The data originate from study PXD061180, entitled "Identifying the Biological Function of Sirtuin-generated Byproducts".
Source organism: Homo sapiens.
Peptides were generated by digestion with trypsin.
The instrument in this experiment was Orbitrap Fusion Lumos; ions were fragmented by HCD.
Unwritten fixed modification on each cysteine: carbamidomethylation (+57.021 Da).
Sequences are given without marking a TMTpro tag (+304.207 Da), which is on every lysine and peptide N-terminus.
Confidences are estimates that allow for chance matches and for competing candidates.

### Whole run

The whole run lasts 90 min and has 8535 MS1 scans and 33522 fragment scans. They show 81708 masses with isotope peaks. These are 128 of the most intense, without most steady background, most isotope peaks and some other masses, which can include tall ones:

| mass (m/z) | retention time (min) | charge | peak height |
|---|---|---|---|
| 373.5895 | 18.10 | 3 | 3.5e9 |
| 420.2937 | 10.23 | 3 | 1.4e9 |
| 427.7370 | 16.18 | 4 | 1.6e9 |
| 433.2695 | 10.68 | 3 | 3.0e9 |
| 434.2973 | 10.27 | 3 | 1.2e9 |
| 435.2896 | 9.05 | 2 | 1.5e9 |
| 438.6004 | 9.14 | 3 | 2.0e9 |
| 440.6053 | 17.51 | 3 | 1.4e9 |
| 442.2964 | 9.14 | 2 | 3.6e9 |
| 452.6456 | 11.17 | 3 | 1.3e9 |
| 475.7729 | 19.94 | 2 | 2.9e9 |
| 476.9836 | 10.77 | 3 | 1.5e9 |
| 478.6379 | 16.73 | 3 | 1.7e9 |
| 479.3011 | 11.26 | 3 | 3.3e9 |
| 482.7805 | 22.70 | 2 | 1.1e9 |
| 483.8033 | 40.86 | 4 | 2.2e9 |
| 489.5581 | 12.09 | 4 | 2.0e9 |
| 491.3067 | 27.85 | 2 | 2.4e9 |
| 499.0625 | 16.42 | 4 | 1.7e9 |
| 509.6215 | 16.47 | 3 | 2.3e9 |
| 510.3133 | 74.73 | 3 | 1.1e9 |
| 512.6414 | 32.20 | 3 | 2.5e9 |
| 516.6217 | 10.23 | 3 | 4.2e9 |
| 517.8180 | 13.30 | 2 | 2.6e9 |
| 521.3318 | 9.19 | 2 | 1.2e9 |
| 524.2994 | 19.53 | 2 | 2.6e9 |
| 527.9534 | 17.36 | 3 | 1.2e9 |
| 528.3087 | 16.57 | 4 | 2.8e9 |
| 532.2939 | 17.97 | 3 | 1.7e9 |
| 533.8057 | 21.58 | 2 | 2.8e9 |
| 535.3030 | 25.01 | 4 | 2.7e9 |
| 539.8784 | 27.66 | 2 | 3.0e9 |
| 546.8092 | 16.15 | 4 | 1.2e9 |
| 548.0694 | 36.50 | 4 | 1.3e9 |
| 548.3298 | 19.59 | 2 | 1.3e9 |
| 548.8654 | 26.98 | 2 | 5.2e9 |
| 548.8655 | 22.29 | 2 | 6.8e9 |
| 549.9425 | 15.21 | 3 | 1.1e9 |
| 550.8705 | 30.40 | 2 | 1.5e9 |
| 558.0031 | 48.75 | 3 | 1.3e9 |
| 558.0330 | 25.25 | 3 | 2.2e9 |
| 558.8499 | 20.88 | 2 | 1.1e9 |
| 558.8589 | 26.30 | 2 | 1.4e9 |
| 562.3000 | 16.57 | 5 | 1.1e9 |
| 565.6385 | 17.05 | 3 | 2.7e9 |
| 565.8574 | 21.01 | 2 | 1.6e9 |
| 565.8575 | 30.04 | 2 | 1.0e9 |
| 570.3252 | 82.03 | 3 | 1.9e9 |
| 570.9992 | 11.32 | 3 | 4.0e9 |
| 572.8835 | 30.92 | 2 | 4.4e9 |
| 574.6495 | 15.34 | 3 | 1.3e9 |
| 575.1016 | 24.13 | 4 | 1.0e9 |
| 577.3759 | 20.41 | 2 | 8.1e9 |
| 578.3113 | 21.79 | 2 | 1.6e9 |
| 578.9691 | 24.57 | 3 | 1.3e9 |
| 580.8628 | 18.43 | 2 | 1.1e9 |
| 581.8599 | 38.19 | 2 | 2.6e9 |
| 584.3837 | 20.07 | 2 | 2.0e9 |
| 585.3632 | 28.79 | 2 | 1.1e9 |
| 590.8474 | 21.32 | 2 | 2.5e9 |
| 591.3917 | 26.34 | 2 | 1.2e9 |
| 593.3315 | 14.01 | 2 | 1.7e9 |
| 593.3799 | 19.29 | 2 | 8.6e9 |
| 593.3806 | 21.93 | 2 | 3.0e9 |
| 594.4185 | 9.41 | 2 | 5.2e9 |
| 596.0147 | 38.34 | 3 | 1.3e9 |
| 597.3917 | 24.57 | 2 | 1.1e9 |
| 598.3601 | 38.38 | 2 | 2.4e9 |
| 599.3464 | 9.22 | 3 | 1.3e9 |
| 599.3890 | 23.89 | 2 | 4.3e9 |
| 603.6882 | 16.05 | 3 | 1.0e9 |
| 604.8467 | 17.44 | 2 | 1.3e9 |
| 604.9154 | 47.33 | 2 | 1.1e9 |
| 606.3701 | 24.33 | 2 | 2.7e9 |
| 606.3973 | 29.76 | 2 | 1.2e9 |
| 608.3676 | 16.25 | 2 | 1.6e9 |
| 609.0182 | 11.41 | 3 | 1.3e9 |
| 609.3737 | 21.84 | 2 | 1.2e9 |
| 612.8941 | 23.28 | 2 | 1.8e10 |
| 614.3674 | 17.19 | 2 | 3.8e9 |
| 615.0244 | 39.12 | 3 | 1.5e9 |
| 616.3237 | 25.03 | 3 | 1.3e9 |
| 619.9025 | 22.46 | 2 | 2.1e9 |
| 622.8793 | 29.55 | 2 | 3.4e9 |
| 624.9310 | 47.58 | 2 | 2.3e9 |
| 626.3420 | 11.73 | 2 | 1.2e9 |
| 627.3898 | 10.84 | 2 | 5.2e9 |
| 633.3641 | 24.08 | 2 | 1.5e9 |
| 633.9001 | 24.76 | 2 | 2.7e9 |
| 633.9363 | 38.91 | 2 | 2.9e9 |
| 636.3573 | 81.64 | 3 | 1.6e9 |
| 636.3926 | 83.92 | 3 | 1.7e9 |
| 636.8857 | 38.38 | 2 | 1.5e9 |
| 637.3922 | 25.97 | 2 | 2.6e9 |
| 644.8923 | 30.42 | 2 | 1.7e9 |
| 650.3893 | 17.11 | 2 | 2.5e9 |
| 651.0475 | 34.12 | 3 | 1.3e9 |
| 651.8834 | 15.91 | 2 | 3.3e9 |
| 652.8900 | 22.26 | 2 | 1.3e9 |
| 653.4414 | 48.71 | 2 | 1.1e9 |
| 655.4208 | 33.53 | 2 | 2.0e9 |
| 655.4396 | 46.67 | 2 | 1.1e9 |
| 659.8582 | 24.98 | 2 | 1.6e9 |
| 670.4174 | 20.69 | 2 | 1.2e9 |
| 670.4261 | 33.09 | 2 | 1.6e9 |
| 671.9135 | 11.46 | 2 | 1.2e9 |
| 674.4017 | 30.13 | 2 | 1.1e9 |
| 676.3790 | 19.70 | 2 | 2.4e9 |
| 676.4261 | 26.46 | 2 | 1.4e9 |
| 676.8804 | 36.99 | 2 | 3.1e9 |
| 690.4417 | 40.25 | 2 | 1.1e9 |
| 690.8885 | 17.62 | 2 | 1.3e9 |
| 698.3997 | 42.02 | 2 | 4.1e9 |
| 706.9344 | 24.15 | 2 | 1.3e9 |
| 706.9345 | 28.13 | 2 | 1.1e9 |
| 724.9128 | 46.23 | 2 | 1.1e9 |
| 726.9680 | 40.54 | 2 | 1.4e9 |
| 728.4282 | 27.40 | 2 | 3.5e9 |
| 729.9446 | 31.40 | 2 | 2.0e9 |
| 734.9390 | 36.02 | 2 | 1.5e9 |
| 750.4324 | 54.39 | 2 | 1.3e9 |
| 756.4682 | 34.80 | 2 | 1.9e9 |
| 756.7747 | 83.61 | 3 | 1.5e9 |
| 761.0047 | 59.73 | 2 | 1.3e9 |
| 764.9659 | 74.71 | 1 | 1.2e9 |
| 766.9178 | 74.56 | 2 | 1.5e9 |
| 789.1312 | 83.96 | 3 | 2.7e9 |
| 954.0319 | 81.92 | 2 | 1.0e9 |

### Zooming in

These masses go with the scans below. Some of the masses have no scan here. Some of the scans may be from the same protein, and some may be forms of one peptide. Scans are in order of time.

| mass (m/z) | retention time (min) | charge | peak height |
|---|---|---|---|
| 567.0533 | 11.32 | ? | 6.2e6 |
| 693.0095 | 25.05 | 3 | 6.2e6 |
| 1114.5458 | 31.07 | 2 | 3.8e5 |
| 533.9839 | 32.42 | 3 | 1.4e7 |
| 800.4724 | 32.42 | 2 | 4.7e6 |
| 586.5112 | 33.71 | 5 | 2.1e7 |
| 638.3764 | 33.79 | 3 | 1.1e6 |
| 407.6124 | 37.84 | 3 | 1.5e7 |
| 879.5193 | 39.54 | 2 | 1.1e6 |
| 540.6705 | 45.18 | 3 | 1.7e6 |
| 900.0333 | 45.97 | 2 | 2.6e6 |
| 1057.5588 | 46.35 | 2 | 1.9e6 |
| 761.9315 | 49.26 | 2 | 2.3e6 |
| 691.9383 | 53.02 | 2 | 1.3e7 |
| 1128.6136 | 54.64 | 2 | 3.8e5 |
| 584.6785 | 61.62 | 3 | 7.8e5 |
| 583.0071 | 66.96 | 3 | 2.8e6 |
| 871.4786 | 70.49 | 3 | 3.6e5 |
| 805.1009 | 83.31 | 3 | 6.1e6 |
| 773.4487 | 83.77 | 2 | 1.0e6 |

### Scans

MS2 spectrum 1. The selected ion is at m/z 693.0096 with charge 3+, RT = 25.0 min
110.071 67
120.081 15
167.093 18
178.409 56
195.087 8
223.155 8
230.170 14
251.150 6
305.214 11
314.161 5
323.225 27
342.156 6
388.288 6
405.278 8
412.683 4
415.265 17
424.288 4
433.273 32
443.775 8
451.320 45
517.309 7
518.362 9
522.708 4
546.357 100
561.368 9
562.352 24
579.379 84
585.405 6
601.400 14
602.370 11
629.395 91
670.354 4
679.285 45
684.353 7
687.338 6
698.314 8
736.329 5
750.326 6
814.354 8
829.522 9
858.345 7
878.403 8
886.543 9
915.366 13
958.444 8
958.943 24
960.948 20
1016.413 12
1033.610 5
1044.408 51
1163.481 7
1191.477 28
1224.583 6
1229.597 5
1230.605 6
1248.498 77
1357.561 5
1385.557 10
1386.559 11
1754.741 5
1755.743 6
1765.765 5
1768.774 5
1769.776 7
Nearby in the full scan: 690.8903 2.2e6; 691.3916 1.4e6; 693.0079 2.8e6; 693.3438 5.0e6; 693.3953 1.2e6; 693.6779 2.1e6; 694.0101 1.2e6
Interpretation: no reliable match

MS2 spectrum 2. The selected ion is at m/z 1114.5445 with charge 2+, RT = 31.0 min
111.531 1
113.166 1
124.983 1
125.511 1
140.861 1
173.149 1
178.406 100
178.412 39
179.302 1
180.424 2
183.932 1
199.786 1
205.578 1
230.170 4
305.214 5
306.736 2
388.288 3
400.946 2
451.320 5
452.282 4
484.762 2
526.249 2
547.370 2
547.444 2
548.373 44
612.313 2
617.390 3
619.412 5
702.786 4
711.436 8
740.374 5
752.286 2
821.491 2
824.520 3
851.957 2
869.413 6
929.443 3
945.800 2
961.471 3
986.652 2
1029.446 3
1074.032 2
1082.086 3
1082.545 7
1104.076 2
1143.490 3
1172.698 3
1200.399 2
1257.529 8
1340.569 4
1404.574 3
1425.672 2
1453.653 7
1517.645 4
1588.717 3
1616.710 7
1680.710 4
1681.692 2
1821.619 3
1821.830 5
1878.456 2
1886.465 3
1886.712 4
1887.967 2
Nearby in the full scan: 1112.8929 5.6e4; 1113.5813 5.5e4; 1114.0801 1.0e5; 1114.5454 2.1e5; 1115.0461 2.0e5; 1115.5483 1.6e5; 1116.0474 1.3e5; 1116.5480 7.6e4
Interpretation: FCQECNNM[+15.9949]LYPK
Confidence: very strong, 99%
Could also be: none close
Explained peaks:
- cleaved tag, 305.21
- y1, 451.32
- b1, 452.28
- y2, 548.37
- b2, 612.31
- y3, 711.44
- b3, 740.37
- y4, 824.52
- b4, 869.41
- b5, 1029.45
- prec-CH4SO(2+), 1082.55
- b6, 1143.49
- b7, 1257.53
- b8-CH4SO, 1340.57
- b8, 1404.57
- b9-CH4SO, 1453.65
- b9, 1517.65
- b10-CH4SO, 1616.71
- b10, 1680.71

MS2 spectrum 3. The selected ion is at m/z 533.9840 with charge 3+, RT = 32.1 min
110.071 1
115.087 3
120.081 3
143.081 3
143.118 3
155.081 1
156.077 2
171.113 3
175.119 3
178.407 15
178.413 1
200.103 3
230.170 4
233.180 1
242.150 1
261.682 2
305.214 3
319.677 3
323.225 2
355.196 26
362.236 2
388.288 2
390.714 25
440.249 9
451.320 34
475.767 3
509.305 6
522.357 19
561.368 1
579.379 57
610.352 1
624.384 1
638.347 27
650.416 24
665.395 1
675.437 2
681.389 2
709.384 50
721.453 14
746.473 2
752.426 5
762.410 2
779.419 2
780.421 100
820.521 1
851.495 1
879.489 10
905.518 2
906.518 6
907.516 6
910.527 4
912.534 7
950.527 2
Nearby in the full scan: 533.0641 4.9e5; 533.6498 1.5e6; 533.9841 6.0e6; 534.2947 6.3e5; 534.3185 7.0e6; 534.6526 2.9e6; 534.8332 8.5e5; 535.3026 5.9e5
Interpretation: GFEAAVAAGAK
Confidence: very strong, 99%
Could also be: none close
Explained peaks:
- int AA-CO, 115.09
- immonium F, 120.08
- int AA, 143.08
- int AV-CO, 143.12
- int AV, 171.11
- int AAG, 200.10
- int AAV, 242.15
- y2(2+), 261.68
- cleaved tag, 305.21
- b1, 362.24
- y1, 451.32
- b2, 509.31
- y2, 522.36
- y3-H2O, 561.37
- y3, 579.38
- a3, 610.35
- b3, 638.35
- y4, 650.42
- a4, 681.39
- b4, 709.38
- y5, 721.45
- a5, 752.43
- b5-H2O, 762.41
- b5, 780.42
- y6, 820.52
- a6, 851.50
- b6, 879.49
- b7, 950.53

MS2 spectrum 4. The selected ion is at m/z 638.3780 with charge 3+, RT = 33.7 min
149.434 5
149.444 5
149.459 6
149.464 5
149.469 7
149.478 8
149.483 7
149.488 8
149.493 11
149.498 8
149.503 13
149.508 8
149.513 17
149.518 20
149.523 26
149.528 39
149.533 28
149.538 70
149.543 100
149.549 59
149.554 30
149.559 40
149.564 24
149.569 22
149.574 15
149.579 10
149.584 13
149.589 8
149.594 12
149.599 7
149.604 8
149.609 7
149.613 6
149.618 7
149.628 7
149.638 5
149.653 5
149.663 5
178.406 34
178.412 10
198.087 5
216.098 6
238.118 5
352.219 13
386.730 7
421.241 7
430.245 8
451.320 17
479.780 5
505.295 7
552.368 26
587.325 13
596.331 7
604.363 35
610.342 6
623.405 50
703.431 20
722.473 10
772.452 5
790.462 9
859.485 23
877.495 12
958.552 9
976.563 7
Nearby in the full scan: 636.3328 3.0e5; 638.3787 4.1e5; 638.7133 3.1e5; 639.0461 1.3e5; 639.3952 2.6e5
Interpretation: EAVVSSVNTVATK
Confidence: very strong, 99%
Could also be: none close
Explained peaks:
- y1, 451.32
- b2, 505.30
- y2, 552.37
- b3, 604.36
- y3, 623.41
- b4, 703.43
- y4, 722.47
- b5-H2O, 772.45
- b5, 790.46
- b6-H2O, 859.49
- b6, 877.50
- b7-H2O, 958.55
- b7, 976.56

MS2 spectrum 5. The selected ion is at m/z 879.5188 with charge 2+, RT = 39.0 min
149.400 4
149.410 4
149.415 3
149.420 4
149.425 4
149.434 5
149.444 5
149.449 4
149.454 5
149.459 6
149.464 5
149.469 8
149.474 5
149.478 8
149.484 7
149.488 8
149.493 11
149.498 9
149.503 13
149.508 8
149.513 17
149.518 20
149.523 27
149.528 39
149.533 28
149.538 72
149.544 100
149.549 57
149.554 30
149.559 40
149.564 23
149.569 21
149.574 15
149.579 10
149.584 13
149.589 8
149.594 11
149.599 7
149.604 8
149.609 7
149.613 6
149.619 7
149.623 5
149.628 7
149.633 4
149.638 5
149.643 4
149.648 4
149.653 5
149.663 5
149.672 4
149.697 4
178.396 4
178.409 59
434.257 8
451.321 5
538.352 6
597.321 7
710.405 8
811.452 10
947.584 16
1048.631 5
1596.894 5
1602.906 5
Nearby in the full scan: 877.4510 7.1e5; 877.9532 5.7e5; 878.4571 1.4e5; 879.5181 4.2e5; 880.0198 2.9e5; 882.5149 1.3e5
Interpretation: EYITPAQISK
Confidence: strong, 90%
Could also be: none close
Explained peaks:
- b1, 434.26
- y1, 451.32
- y2, 538.35
- b2, 597.32
- b3, 710.41
- b4, 811.45
- y6, 947.58
- y7, 1048.63

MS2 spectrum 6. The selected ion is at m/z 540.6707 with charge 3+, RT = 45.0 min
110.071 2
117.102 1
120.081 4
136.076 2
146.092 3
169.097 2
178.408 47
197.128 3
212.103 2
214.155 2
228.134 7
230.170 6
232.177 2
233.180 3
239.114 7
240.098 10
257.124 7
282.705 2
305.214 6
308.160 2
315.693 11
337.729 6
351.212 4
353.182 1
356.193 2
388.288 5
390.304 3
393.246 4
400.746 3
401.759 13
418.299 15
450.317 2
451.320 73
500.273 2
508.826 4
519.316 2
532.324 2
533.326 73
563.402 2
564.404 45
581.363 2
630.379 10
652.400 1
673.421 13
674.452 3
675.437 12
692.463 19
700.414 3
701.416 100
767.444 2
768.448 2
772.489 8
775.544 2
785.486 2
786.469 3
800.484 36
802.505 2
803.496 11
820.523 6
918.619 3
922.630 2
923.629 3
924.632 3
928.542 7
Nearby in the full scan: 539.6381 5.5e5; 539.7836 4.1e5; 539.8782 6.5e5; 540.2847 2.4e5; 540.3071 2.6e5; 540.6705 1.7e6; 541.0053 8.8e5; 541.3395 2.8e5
Interpretation: LDPAVQQLK
Confidence: very strong, 99%
Could also be: none close
Explained peaks:
- int PA, 169.10
- int VQ, 228.13
- int QQ, 257.12
- y2(2+), 282.71
- cleaved tag, 305.21
- int VQQ, 356.19
- a1, 390.30
- b1, 418.30
- y1, 451.32
- b2, 533.33
- y2, 564.40
- b3, 630.38
- a4, 673.42
- y3-H2O, 674.45
- y3-NH3, 675.44
- y3, 692.46
- b4, 701.42
- a5, 772.49
- b5, 800.48
- y4-NH3, 803.50
- y4, 820.52
- b6, 928.54

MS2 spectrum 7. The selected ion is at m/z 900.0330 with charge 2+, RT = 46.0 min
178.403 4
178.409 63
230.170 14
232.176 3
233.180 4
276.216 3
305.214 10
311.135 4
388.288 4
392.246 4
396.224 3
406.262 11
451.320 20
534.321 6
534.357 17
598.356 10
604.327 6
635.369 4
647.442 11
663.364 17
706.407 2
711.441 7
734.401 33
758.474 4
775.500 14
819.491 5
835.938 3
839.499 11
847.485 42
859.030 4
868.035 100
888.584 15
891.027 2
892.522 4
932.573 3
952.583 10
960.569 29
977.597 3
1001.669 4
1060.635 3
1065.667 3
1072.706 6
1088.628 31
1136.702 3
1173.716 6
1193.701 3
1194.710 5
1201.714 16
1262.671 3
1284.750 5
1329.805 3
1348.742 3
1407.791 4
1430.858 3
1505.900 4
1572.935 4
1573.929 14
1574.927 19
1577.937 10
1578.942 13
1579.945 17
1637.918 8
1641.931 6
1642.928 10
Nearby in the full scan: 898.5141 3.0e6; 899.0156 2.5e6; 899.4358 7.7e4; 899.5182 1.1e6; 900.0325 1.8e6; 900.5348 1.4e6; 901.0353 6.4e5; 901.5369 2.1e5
Interpretation: TQEAIIQIM[+15.9949]K
Confidence: very strong, 99%
Could also be: none close
Explained peaks:
- cleaved tag, 305.21
- b1, 406.26
- y1, 451.32
- b2, 534.32
- y2-CH4SO, 534.36
- y2, 598.36
- a3, 635.37
- y3-CH4SO, 647.44
- b3, 663.36
- a4, 706.41
- y3, 711.44
- b4, 734.40
- y4-CH4SO, 775.50
- a5, 819.49
- y4, 839.50
- b5, 847.49
- prec-CH4SO(2+), 868.04
- y5-CH4SO, 888.58
- prec-H2O(2+), 891.03
- a6, 932.57
- y5, 952.58
- b6, 960.57
- y6-CH4SO, 1001.67
- a7, 1060.64
- y6, 1065.67
- y7-CH4SO, 1072.71
- b7, 1088.63
- y7, 1136.70
- a8, 1173.72
- b8, 1201.71
- b9-CH4SO, 1284.75
- y9-CH4SO, 1329.81
- b9, 1348.74

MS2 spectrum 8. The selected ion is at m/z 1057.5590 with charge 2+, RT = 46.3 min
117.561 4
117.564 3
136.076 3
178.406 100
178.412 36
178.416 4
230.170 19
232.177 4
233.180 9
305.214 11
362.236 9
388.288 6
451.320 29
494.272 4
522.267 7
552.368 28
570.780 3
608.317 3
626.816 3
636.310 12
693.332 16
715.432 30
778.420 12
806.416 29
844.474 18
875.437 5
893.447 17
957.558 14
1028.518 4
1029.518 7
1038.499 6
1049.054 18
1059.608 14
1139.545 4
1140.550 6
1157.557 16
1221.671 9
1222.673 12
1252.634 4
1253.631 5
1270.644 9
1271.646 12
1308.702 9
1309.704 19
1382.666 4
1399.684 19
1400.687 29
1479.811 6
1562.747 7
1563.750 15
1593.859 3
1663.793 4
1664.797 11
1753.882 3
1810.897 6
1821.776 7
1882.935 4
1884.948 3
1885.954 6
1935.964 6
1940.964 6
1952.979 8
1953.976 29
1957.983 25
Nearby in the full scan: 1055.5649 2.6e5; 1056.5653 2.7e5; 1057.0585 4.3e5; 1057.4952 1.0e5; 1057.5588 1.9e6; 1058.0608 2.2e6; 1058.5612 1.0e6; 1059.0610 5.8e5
Interpretation: GCNGLSYTLEYTK
Confidence: very strong, 99%
Could also be: none close
Explained peaks:
- immonium Y, 136.08
- cleaved tag, 305.21
- b1, 362.24
- y1, 451.32
- a2, 494.27
- b2, 522.27
- y2, 552.37
- a3, 608.32
- b3, 636.31
- b4, 693.33
- y3, 715.43
- a5, 778.42
- b5, 806.42
- y4, 844.47
- b6-H2O, 875.44
- b6, 893.45
- y5, 957.56
- b7-H2O, 1038.50
- prec-NH3(2+), 1049.05
- b8-H2O, 1139.55
- b8, 1157.56
- y7, 1221.67
- y7 13C, 1222.67
- b9-H2O, 1252.63
- b9-H2O 13C, 1253.63
- b9, 1270.64
- b9 13C, 1271.65
- y8, 1308.70
- b10-NH3, 1382.67
- b10, 1399.68
- b10 13C, 1400.69
- b11, 1562.75
- b12, 1663.79

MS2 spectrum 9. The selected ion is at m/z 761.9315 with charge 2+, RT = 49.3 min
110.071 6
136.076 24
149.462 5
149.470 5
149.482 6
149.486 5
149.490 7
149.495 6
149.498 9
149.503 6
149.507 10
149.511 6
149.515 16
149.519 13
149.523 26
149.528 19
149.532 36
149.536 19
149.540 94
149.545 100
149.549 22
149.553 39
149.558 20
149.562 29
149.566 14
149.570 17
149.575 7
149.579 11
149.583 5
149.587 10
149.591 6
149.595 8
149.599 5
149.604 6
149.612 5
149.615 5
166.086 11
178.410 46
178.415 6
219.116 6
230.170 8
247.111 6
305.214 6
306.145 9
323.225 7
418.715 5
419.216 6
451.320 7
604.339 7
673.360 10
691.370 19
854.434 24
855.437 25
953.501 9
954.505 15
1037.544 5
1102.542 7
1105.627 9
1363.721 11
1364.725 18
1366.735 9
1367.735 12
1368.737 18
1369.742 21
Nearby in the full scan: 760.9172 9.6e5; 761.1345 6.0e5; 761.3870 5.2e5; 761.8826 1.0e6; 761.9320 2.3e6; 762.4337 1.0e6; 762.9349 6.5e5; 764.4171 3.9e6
Interpretation: none found

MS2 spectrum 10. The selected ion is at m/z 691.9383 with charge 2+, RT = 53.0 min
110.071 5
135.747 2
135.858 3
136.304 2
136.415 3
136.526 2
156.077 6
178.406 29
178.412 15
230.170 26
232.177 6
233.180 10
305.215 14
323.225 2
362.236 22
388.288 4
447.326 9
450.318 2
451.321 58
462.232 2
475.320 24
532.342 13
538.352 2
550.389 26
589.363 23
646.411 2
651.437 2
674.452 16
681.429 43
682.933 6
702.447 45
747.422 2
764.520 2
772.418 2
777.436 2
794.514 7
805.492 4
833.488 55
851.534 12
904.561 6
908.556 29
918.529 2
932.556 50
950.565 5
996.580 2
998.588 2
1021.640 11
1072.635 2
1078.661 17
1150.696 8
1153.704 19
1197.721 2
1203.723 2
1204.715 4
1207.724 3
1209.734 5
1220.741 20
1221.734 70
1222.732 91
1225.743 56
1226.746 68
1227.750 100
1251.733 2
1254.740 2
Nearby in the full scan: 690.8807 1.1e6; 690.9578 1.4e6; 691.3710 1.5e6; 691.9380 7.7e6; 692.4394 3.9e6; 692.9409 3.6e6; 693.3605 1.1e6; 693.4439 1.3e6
Interpretation: GLGGIMVK
Confidence: very strong, 99%
Could also be: none close
Explained peaks:
- cleaved tag, 305.22
- b1, 362.24
- a2, 447.33
- y1, 451.32
- b2, 475.32
- b3, 532.34
- y2, 550.39
- b4, 589.36
- a5, 674.45
- y3, 681.43
- prec-H2O(2+), 682.93
- b5, 702.45
- y4, 794.51
- a6, 805.49
- b6, 833.49
- y5, 851.53
- a7, 904.56
- y6, 908.56
- b7, 932.56
- y7, 1021.64

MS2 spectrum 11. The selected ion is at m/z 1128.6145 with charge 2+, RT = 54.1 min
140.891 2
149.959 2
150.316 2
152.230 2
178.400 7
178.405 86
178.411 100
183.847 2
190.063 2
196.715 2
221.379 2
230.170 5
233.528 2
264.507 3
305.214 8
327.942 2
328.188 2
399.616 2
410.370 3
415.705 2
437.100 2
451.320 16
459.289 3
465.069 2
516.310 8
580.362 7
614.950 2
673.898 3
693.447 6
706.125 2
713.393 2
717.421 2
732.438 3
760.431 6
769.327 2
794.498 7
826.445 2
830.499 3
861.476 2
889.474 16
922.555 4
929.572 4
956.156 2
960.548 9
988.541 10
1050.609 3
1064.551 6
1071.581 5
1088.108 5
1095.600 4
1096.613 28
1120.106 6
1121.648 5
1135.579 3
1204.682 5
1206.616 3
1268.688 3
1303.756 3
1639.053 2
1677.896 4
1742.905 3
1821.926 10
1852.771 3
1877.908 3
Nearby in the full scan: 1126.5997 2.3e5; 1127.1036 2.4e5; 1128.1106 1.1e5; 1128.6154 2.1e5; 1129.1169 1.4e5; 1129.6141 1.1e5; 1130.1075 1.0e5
Interpretation: PGGPFEVM[+15.9949]AQQTLEK
Confidence: very strong, 99%
Could also be: none close
Explained peaks:
- cleaved tag, 305.21
- y1, 451.32
- b2, 459.29
- b3, 516.31
- y2, 580.36
- y3, 693.45
- a5, 732.44
- b5, 760.43
- y4, 794.50
- a6, 861.48
- b6, 889.47
- y5, 922.56
- a7, 960.55
- b7, 988.54
- y6, 1050.61
- b8-CH4SO, 1071.58
- prec-CH4SO(2+), 1096.61
- prec-NH3(2+), 1120.11
- y7, 1121.65
- b8, 1135.58
- y8-CH4SO, 1204.68
- b9, 1206.62
- y8, 1268.69
- y9-CH4SO, 1303.76

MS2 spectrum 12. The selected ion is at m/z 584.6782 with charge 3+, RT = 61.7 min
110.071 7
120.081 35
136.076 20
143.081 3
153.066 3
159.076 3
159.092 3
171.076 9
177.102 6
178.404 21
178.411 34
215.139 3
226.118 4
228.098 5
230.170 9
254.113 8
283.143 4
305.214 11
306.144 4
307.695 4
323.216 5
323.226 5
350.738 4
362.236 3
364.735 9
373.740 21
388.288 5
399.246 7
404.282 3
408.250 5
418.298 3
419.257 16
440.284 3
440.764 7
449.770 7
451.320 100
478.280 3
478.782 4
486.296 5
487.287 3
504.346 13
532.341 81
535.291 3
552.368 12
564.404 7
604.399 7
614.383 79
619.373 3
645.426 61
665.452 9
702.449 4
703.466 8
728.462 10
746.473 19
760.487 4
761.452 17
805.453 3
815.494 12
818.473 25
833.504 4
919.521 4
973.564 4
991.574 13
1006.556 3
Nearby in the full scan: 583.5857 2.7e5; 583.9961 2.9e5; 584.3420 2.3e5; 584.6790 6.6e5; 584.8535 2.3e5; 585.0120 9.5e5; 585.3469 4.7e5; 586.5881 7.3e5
Interpretation: GGILTSTGFYK
Confidence: very strong, 99%
Could also be: none close
Explained peaks:
- immonium F, 120.08
- immonium Y, 136.08
- int TG, 159.08
- int LT, 215.14
- cleaved tag, 305.21
- int TGF, 306.14
- y2(2+), 307.70
- b1, 362.24
- b2, 419.26
- y1, 451.32
- a3, 504.35
- b3, 532.34
- y2, 614.38
- b4, 645.43
- b5-H2O, 728.46
- b5, 746.47
- y3, 761.45
- b6-H2O, 815.49
- y4, 818.47
- b6, 833.50
- y5, 919.52
- b8-H2O, 973.56
- b8, 991.57
- y6, 1006.56

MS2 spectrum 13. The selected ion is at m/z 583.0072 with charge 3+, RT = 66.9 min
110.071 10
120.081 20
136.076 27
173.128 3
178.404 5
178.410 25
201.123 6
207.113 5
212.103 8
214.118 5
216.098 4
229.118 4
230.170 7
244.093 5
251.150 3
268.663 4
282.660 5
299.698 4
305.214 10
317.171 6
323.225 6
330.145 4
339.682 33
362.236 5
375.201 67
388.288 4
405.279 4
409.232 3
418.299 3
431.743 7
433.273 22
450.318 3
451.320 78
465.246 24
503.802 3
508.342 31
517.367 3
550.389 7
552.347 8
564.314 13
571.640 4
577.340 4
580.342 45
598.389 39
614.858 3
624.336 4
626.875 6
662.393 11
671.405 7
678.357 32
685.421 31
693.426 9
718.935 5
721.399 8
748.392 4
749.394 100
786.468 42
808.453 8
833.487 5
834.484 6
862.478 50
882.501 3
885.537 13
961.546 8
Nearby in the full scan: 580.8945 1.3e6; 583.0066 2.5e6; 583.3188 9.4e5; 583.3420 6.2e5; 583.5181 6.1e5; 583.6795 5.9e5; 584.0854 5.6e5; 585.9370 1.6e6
Interpretation: CVNALVTSFK
Confidence: very strong, 99%
Could also be: none close
Explained peaks:
- immonium F, 120.08
- int VT-CO, 173.13
- int VT, 201.12
- int VN, 214.12
- y2(2+), 299.70
- cleaved tag, 305.21
- y1, 451.32
- b1, 465.25
- b2, 564.31
- y2, 598.39
- b3, 678.36
- y3, 685.42
- a4, 721.40
- b4, 749.39
- y4, 786.47
- a5, 834.48
- b5, 862.48
- y5, 885.54
- b6, 961.55

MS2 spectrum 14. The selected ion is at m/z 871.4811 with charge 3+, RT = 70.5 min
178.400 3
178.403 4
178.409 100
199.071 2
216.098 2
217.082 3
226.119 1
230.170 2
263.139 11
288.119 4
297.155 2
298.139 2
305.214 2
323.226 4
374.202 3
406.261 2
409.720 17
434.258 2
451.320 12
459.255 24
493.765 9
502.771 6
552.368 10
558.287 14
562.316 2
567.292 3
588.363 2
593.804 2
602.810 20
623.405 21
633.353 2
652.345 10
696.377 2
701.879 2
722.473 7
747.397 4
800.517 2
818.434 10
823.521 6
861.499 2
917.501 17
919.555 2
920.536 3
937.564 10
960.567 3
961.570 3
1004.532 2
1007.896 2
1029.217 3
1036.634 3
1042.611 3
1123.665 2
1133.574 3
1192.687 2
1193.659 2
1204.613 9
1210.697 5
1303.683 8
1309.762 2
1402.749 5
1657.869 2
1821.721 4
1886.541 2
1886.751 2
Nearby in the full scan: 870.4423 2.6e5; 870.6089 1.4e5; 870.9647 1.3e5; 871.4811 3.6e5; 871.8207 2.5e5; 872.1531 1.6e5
Relative to scan 4, the neutral mass is about 699.31 Da heavier. Recurring here: scan 4's y1, y2, y3 and y4. Shifted by that mass: that scan's b2 to 1204.61 (b9 here), b3 to 1303.68 (b10 here), b4 to 1402.75 (b11 here).
Interpretation: EQANAVSEAVVSSVNTVATK
Confidence: very strong, 99%
Could also be: none close
Explained peaks:
- int SEA, 288.12
- cleaved tag, 305.21
- a1, 406.26
- b1, 434.26
- y1, 451.32
- y2, 552.37
- b2, 562.32
- y3, 623.41
- b3, 633.35
- y4, 722.47
- b4, 747.40
- b5, 818.43
- y5, 823.52
- b6, 917.50
- y6-H2O, 919.56
- y6-NH3, 920.54
- y6, 937.56
- b7, 1004.53
- y7, 1036.63
- y8, 1123.67
- b8, 1133.57
- y9-H2O, 1192.69
- b9, 1204.61
- y9, 1210.70
- b10, 1303.68
- y10, 1309.76
- b11, 1402.75
- b14-H2O, 1657.87

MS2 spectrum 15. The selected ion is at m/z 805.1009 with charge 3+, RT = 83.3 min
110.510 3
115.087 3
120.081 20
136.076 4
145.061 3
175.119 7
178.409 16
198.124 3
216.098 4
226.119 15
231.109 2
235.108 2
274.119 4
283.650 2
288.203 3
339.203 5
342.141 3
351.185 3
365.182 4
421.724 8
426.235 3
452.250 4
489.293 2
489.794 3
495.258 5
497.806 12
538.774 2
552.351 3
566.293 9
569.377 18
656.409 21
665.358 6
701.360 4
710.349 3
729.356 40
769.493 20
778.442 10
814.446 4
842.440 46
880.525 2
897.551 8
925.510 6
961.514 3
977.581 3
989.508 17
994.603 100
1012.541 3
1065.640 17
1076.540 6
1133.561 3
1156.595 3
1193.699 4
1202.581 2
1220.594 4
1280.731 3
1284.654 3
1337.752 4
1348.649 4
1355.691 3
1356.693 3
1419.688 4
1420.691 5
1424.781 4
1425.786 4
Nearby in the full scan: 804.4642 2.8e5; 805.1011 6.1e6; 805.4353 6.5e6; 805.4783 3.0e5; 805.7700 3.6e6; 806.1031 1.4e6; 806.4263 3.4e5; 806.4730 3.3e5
Interpretation: M[+15.9949]GGYLFSGSQAPQLSPALLR
Confidence: very strong, 99%
Could also be: none close
Explained peaks:
- immonium F, 120.08
- immonium Y, 136.08
- int SG, 145.06
- y1, 175.12
- int PQ-CO, 198.12
- int SQ, 216.10
- int PQ, 226.12
- int FS, 235.11
- y2, 288.20
- int PQL, 339.20
- int PQLS, 426.24
- b1, 452.25
- y9-NH3(2+), 489.29
- y9(2+), 497.81
- y5-NH3, 552.35
- b3, 566.29
- y5, 569.38
- y6, 656.41
- b4-CH4SO, 665.36
- a4, 701.36
- b4, 729.36
- y7, 769.49
- b5-CH4SO, 778.44
- a5, 814.45
- b5, 842.44
- y8-NH3, 880.53
- y8, 897.55
- b6-CH4SO, 925.51
- a6, 961.51
- y9-NH3, 977.58
- b6, 989.51
- y9, 994.60
- b7-CH4SO, 1012.54
- y10, 1065.64
- b7, 1076.54
- b8, 1133.56
- b9-CH4SO, 1156.60
- y11, 1193.70
- b9-H2O, 1202.58
- b9, 1220.59
- y12, 1280.73
- b10-CH4SO, 1284.65
- y13, 1337.75
- b10, 1348.65
- b11-CH4SO, 1355.69
- b11-CH4SO 13C, 1356.69
- b11, 1419.69
- b11 13C, 1420.69
- y14, 1424.78
- y14 13C, 1425.79

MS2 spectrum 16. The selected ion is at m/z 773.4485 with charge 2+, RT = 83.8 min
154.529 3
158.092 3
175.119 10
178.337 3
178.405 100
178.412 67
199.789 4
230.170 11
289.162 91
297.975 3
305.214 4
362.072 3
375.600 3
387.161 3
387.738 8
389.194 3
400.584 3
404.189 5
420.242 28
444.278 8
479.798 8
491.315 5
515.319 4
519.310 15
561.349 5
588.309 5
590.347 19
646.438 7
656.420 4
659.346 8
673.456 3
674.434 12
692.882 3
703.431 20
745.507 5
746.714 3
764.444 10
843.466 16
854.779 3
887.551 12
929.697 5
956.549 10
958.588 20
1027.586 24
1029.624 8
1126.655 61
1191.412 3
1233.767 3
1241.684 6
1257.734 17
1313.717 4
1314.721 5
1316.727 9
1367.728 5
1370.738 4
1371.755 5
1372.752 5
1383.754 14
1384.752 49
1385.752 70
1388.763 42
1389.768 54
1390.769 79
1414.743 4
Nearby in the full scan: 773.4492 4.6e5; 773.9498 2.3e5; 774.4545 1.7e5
Interpretation: DVALALAALDGGR
Confidence: very strong, 99%
Could also be: none close
Explained peaks:
- y1-NH3, 158.09
- y1, 175.12
- y3, 289.16
- cleaved tag, 305.21
- y4-NH3, 387.16
- y4, 404.19
- b1, 420.24
- a2, 491.32
- b2, 519.31
- y6, 588.31
- b3, 590.35
- y7, 659.35
- b4, 703.43
- prec-H2O(2+), 764.44
- y9, 843.47
- b6, 887.55
- y10, 956.55
- b7, 958.59
- y11, 1027.59
- b8, 1029.62
- y12, 1126.66
- b10, 1257.73

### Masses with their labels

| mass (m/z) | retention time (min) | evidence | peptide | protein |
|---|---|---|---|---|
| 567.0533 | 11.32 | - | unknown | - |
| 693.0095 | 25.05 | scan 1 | unknown | - |
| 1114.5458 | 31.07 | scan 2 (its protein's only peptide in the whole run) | FCQECNNM[+15.9949]LYPK | POLR2I (rests on one peptide) |
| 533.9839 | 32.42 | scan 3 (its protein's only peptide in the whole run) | GFEAAVAAGAK | HMGCL (rests on one peptide) |
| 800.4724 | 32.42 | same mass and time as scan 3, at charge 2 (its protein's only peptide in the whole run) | GFEAAVAAGAK | HMGCL (rests on one peptide) |
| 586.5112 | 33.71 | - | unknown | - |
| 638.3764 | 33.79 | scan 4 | EAVVSSVNTVATK | SNCG |
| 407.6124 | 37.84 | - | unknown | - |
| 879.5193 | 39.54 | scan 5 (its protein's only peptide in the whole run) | EYITPAQISK | UFL1 (rests on one peptide) |
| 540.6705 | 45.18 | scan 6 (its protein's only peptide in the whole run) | LDPAVQQLK | KRT80 (or a close relative), a contaminant (rests on one peptide) |
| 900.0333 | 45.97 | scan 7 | TQEAIIQIM[+15.9949]K | CUL5 |
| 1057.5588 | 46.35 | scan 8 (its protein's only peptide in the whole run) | GCNGLSYTLEYTK | ISCA1 (rests on one peptide) |
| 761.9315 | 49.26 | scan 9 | unknown | - |
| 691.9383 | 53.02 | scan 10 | GLGGIMVK | MTA2 |
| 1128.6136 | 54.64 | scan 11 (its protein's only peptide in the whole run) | PGGPFEVM[+15.9949]AQQTLEK | SIAE (rests on one peptide) |
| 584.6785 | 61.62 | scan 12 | GGILTSTGFYK | ARID2 |
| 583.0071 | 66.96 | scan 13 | CVNALVTSFK | CUL5 |
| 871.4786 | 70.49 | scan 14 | EQANAVSEAVVSSVNTVATK | SNCG |
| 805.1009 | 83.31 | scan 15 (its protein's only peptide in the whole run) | M[+15.9949]GGYLFSGSQAPQLSPALLR | FBXL12 (rests on one peptide) |
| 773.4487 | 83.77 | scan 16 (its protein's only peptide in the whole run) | DVALALAALDGGR | LPCAT4 (rests on one peptide) |

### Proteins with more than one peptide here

- Scans 4 and 14: 2 peptides of Gamma-synuclein (SNCG, O76070). These scans cover residues 61-80 of its 127 residues.
- Scans 7 and 13: 2 peptides of Cullin-5 (CUL5, Q93034). These scans cover residues 265-274 and 715-724 of its 780 residues.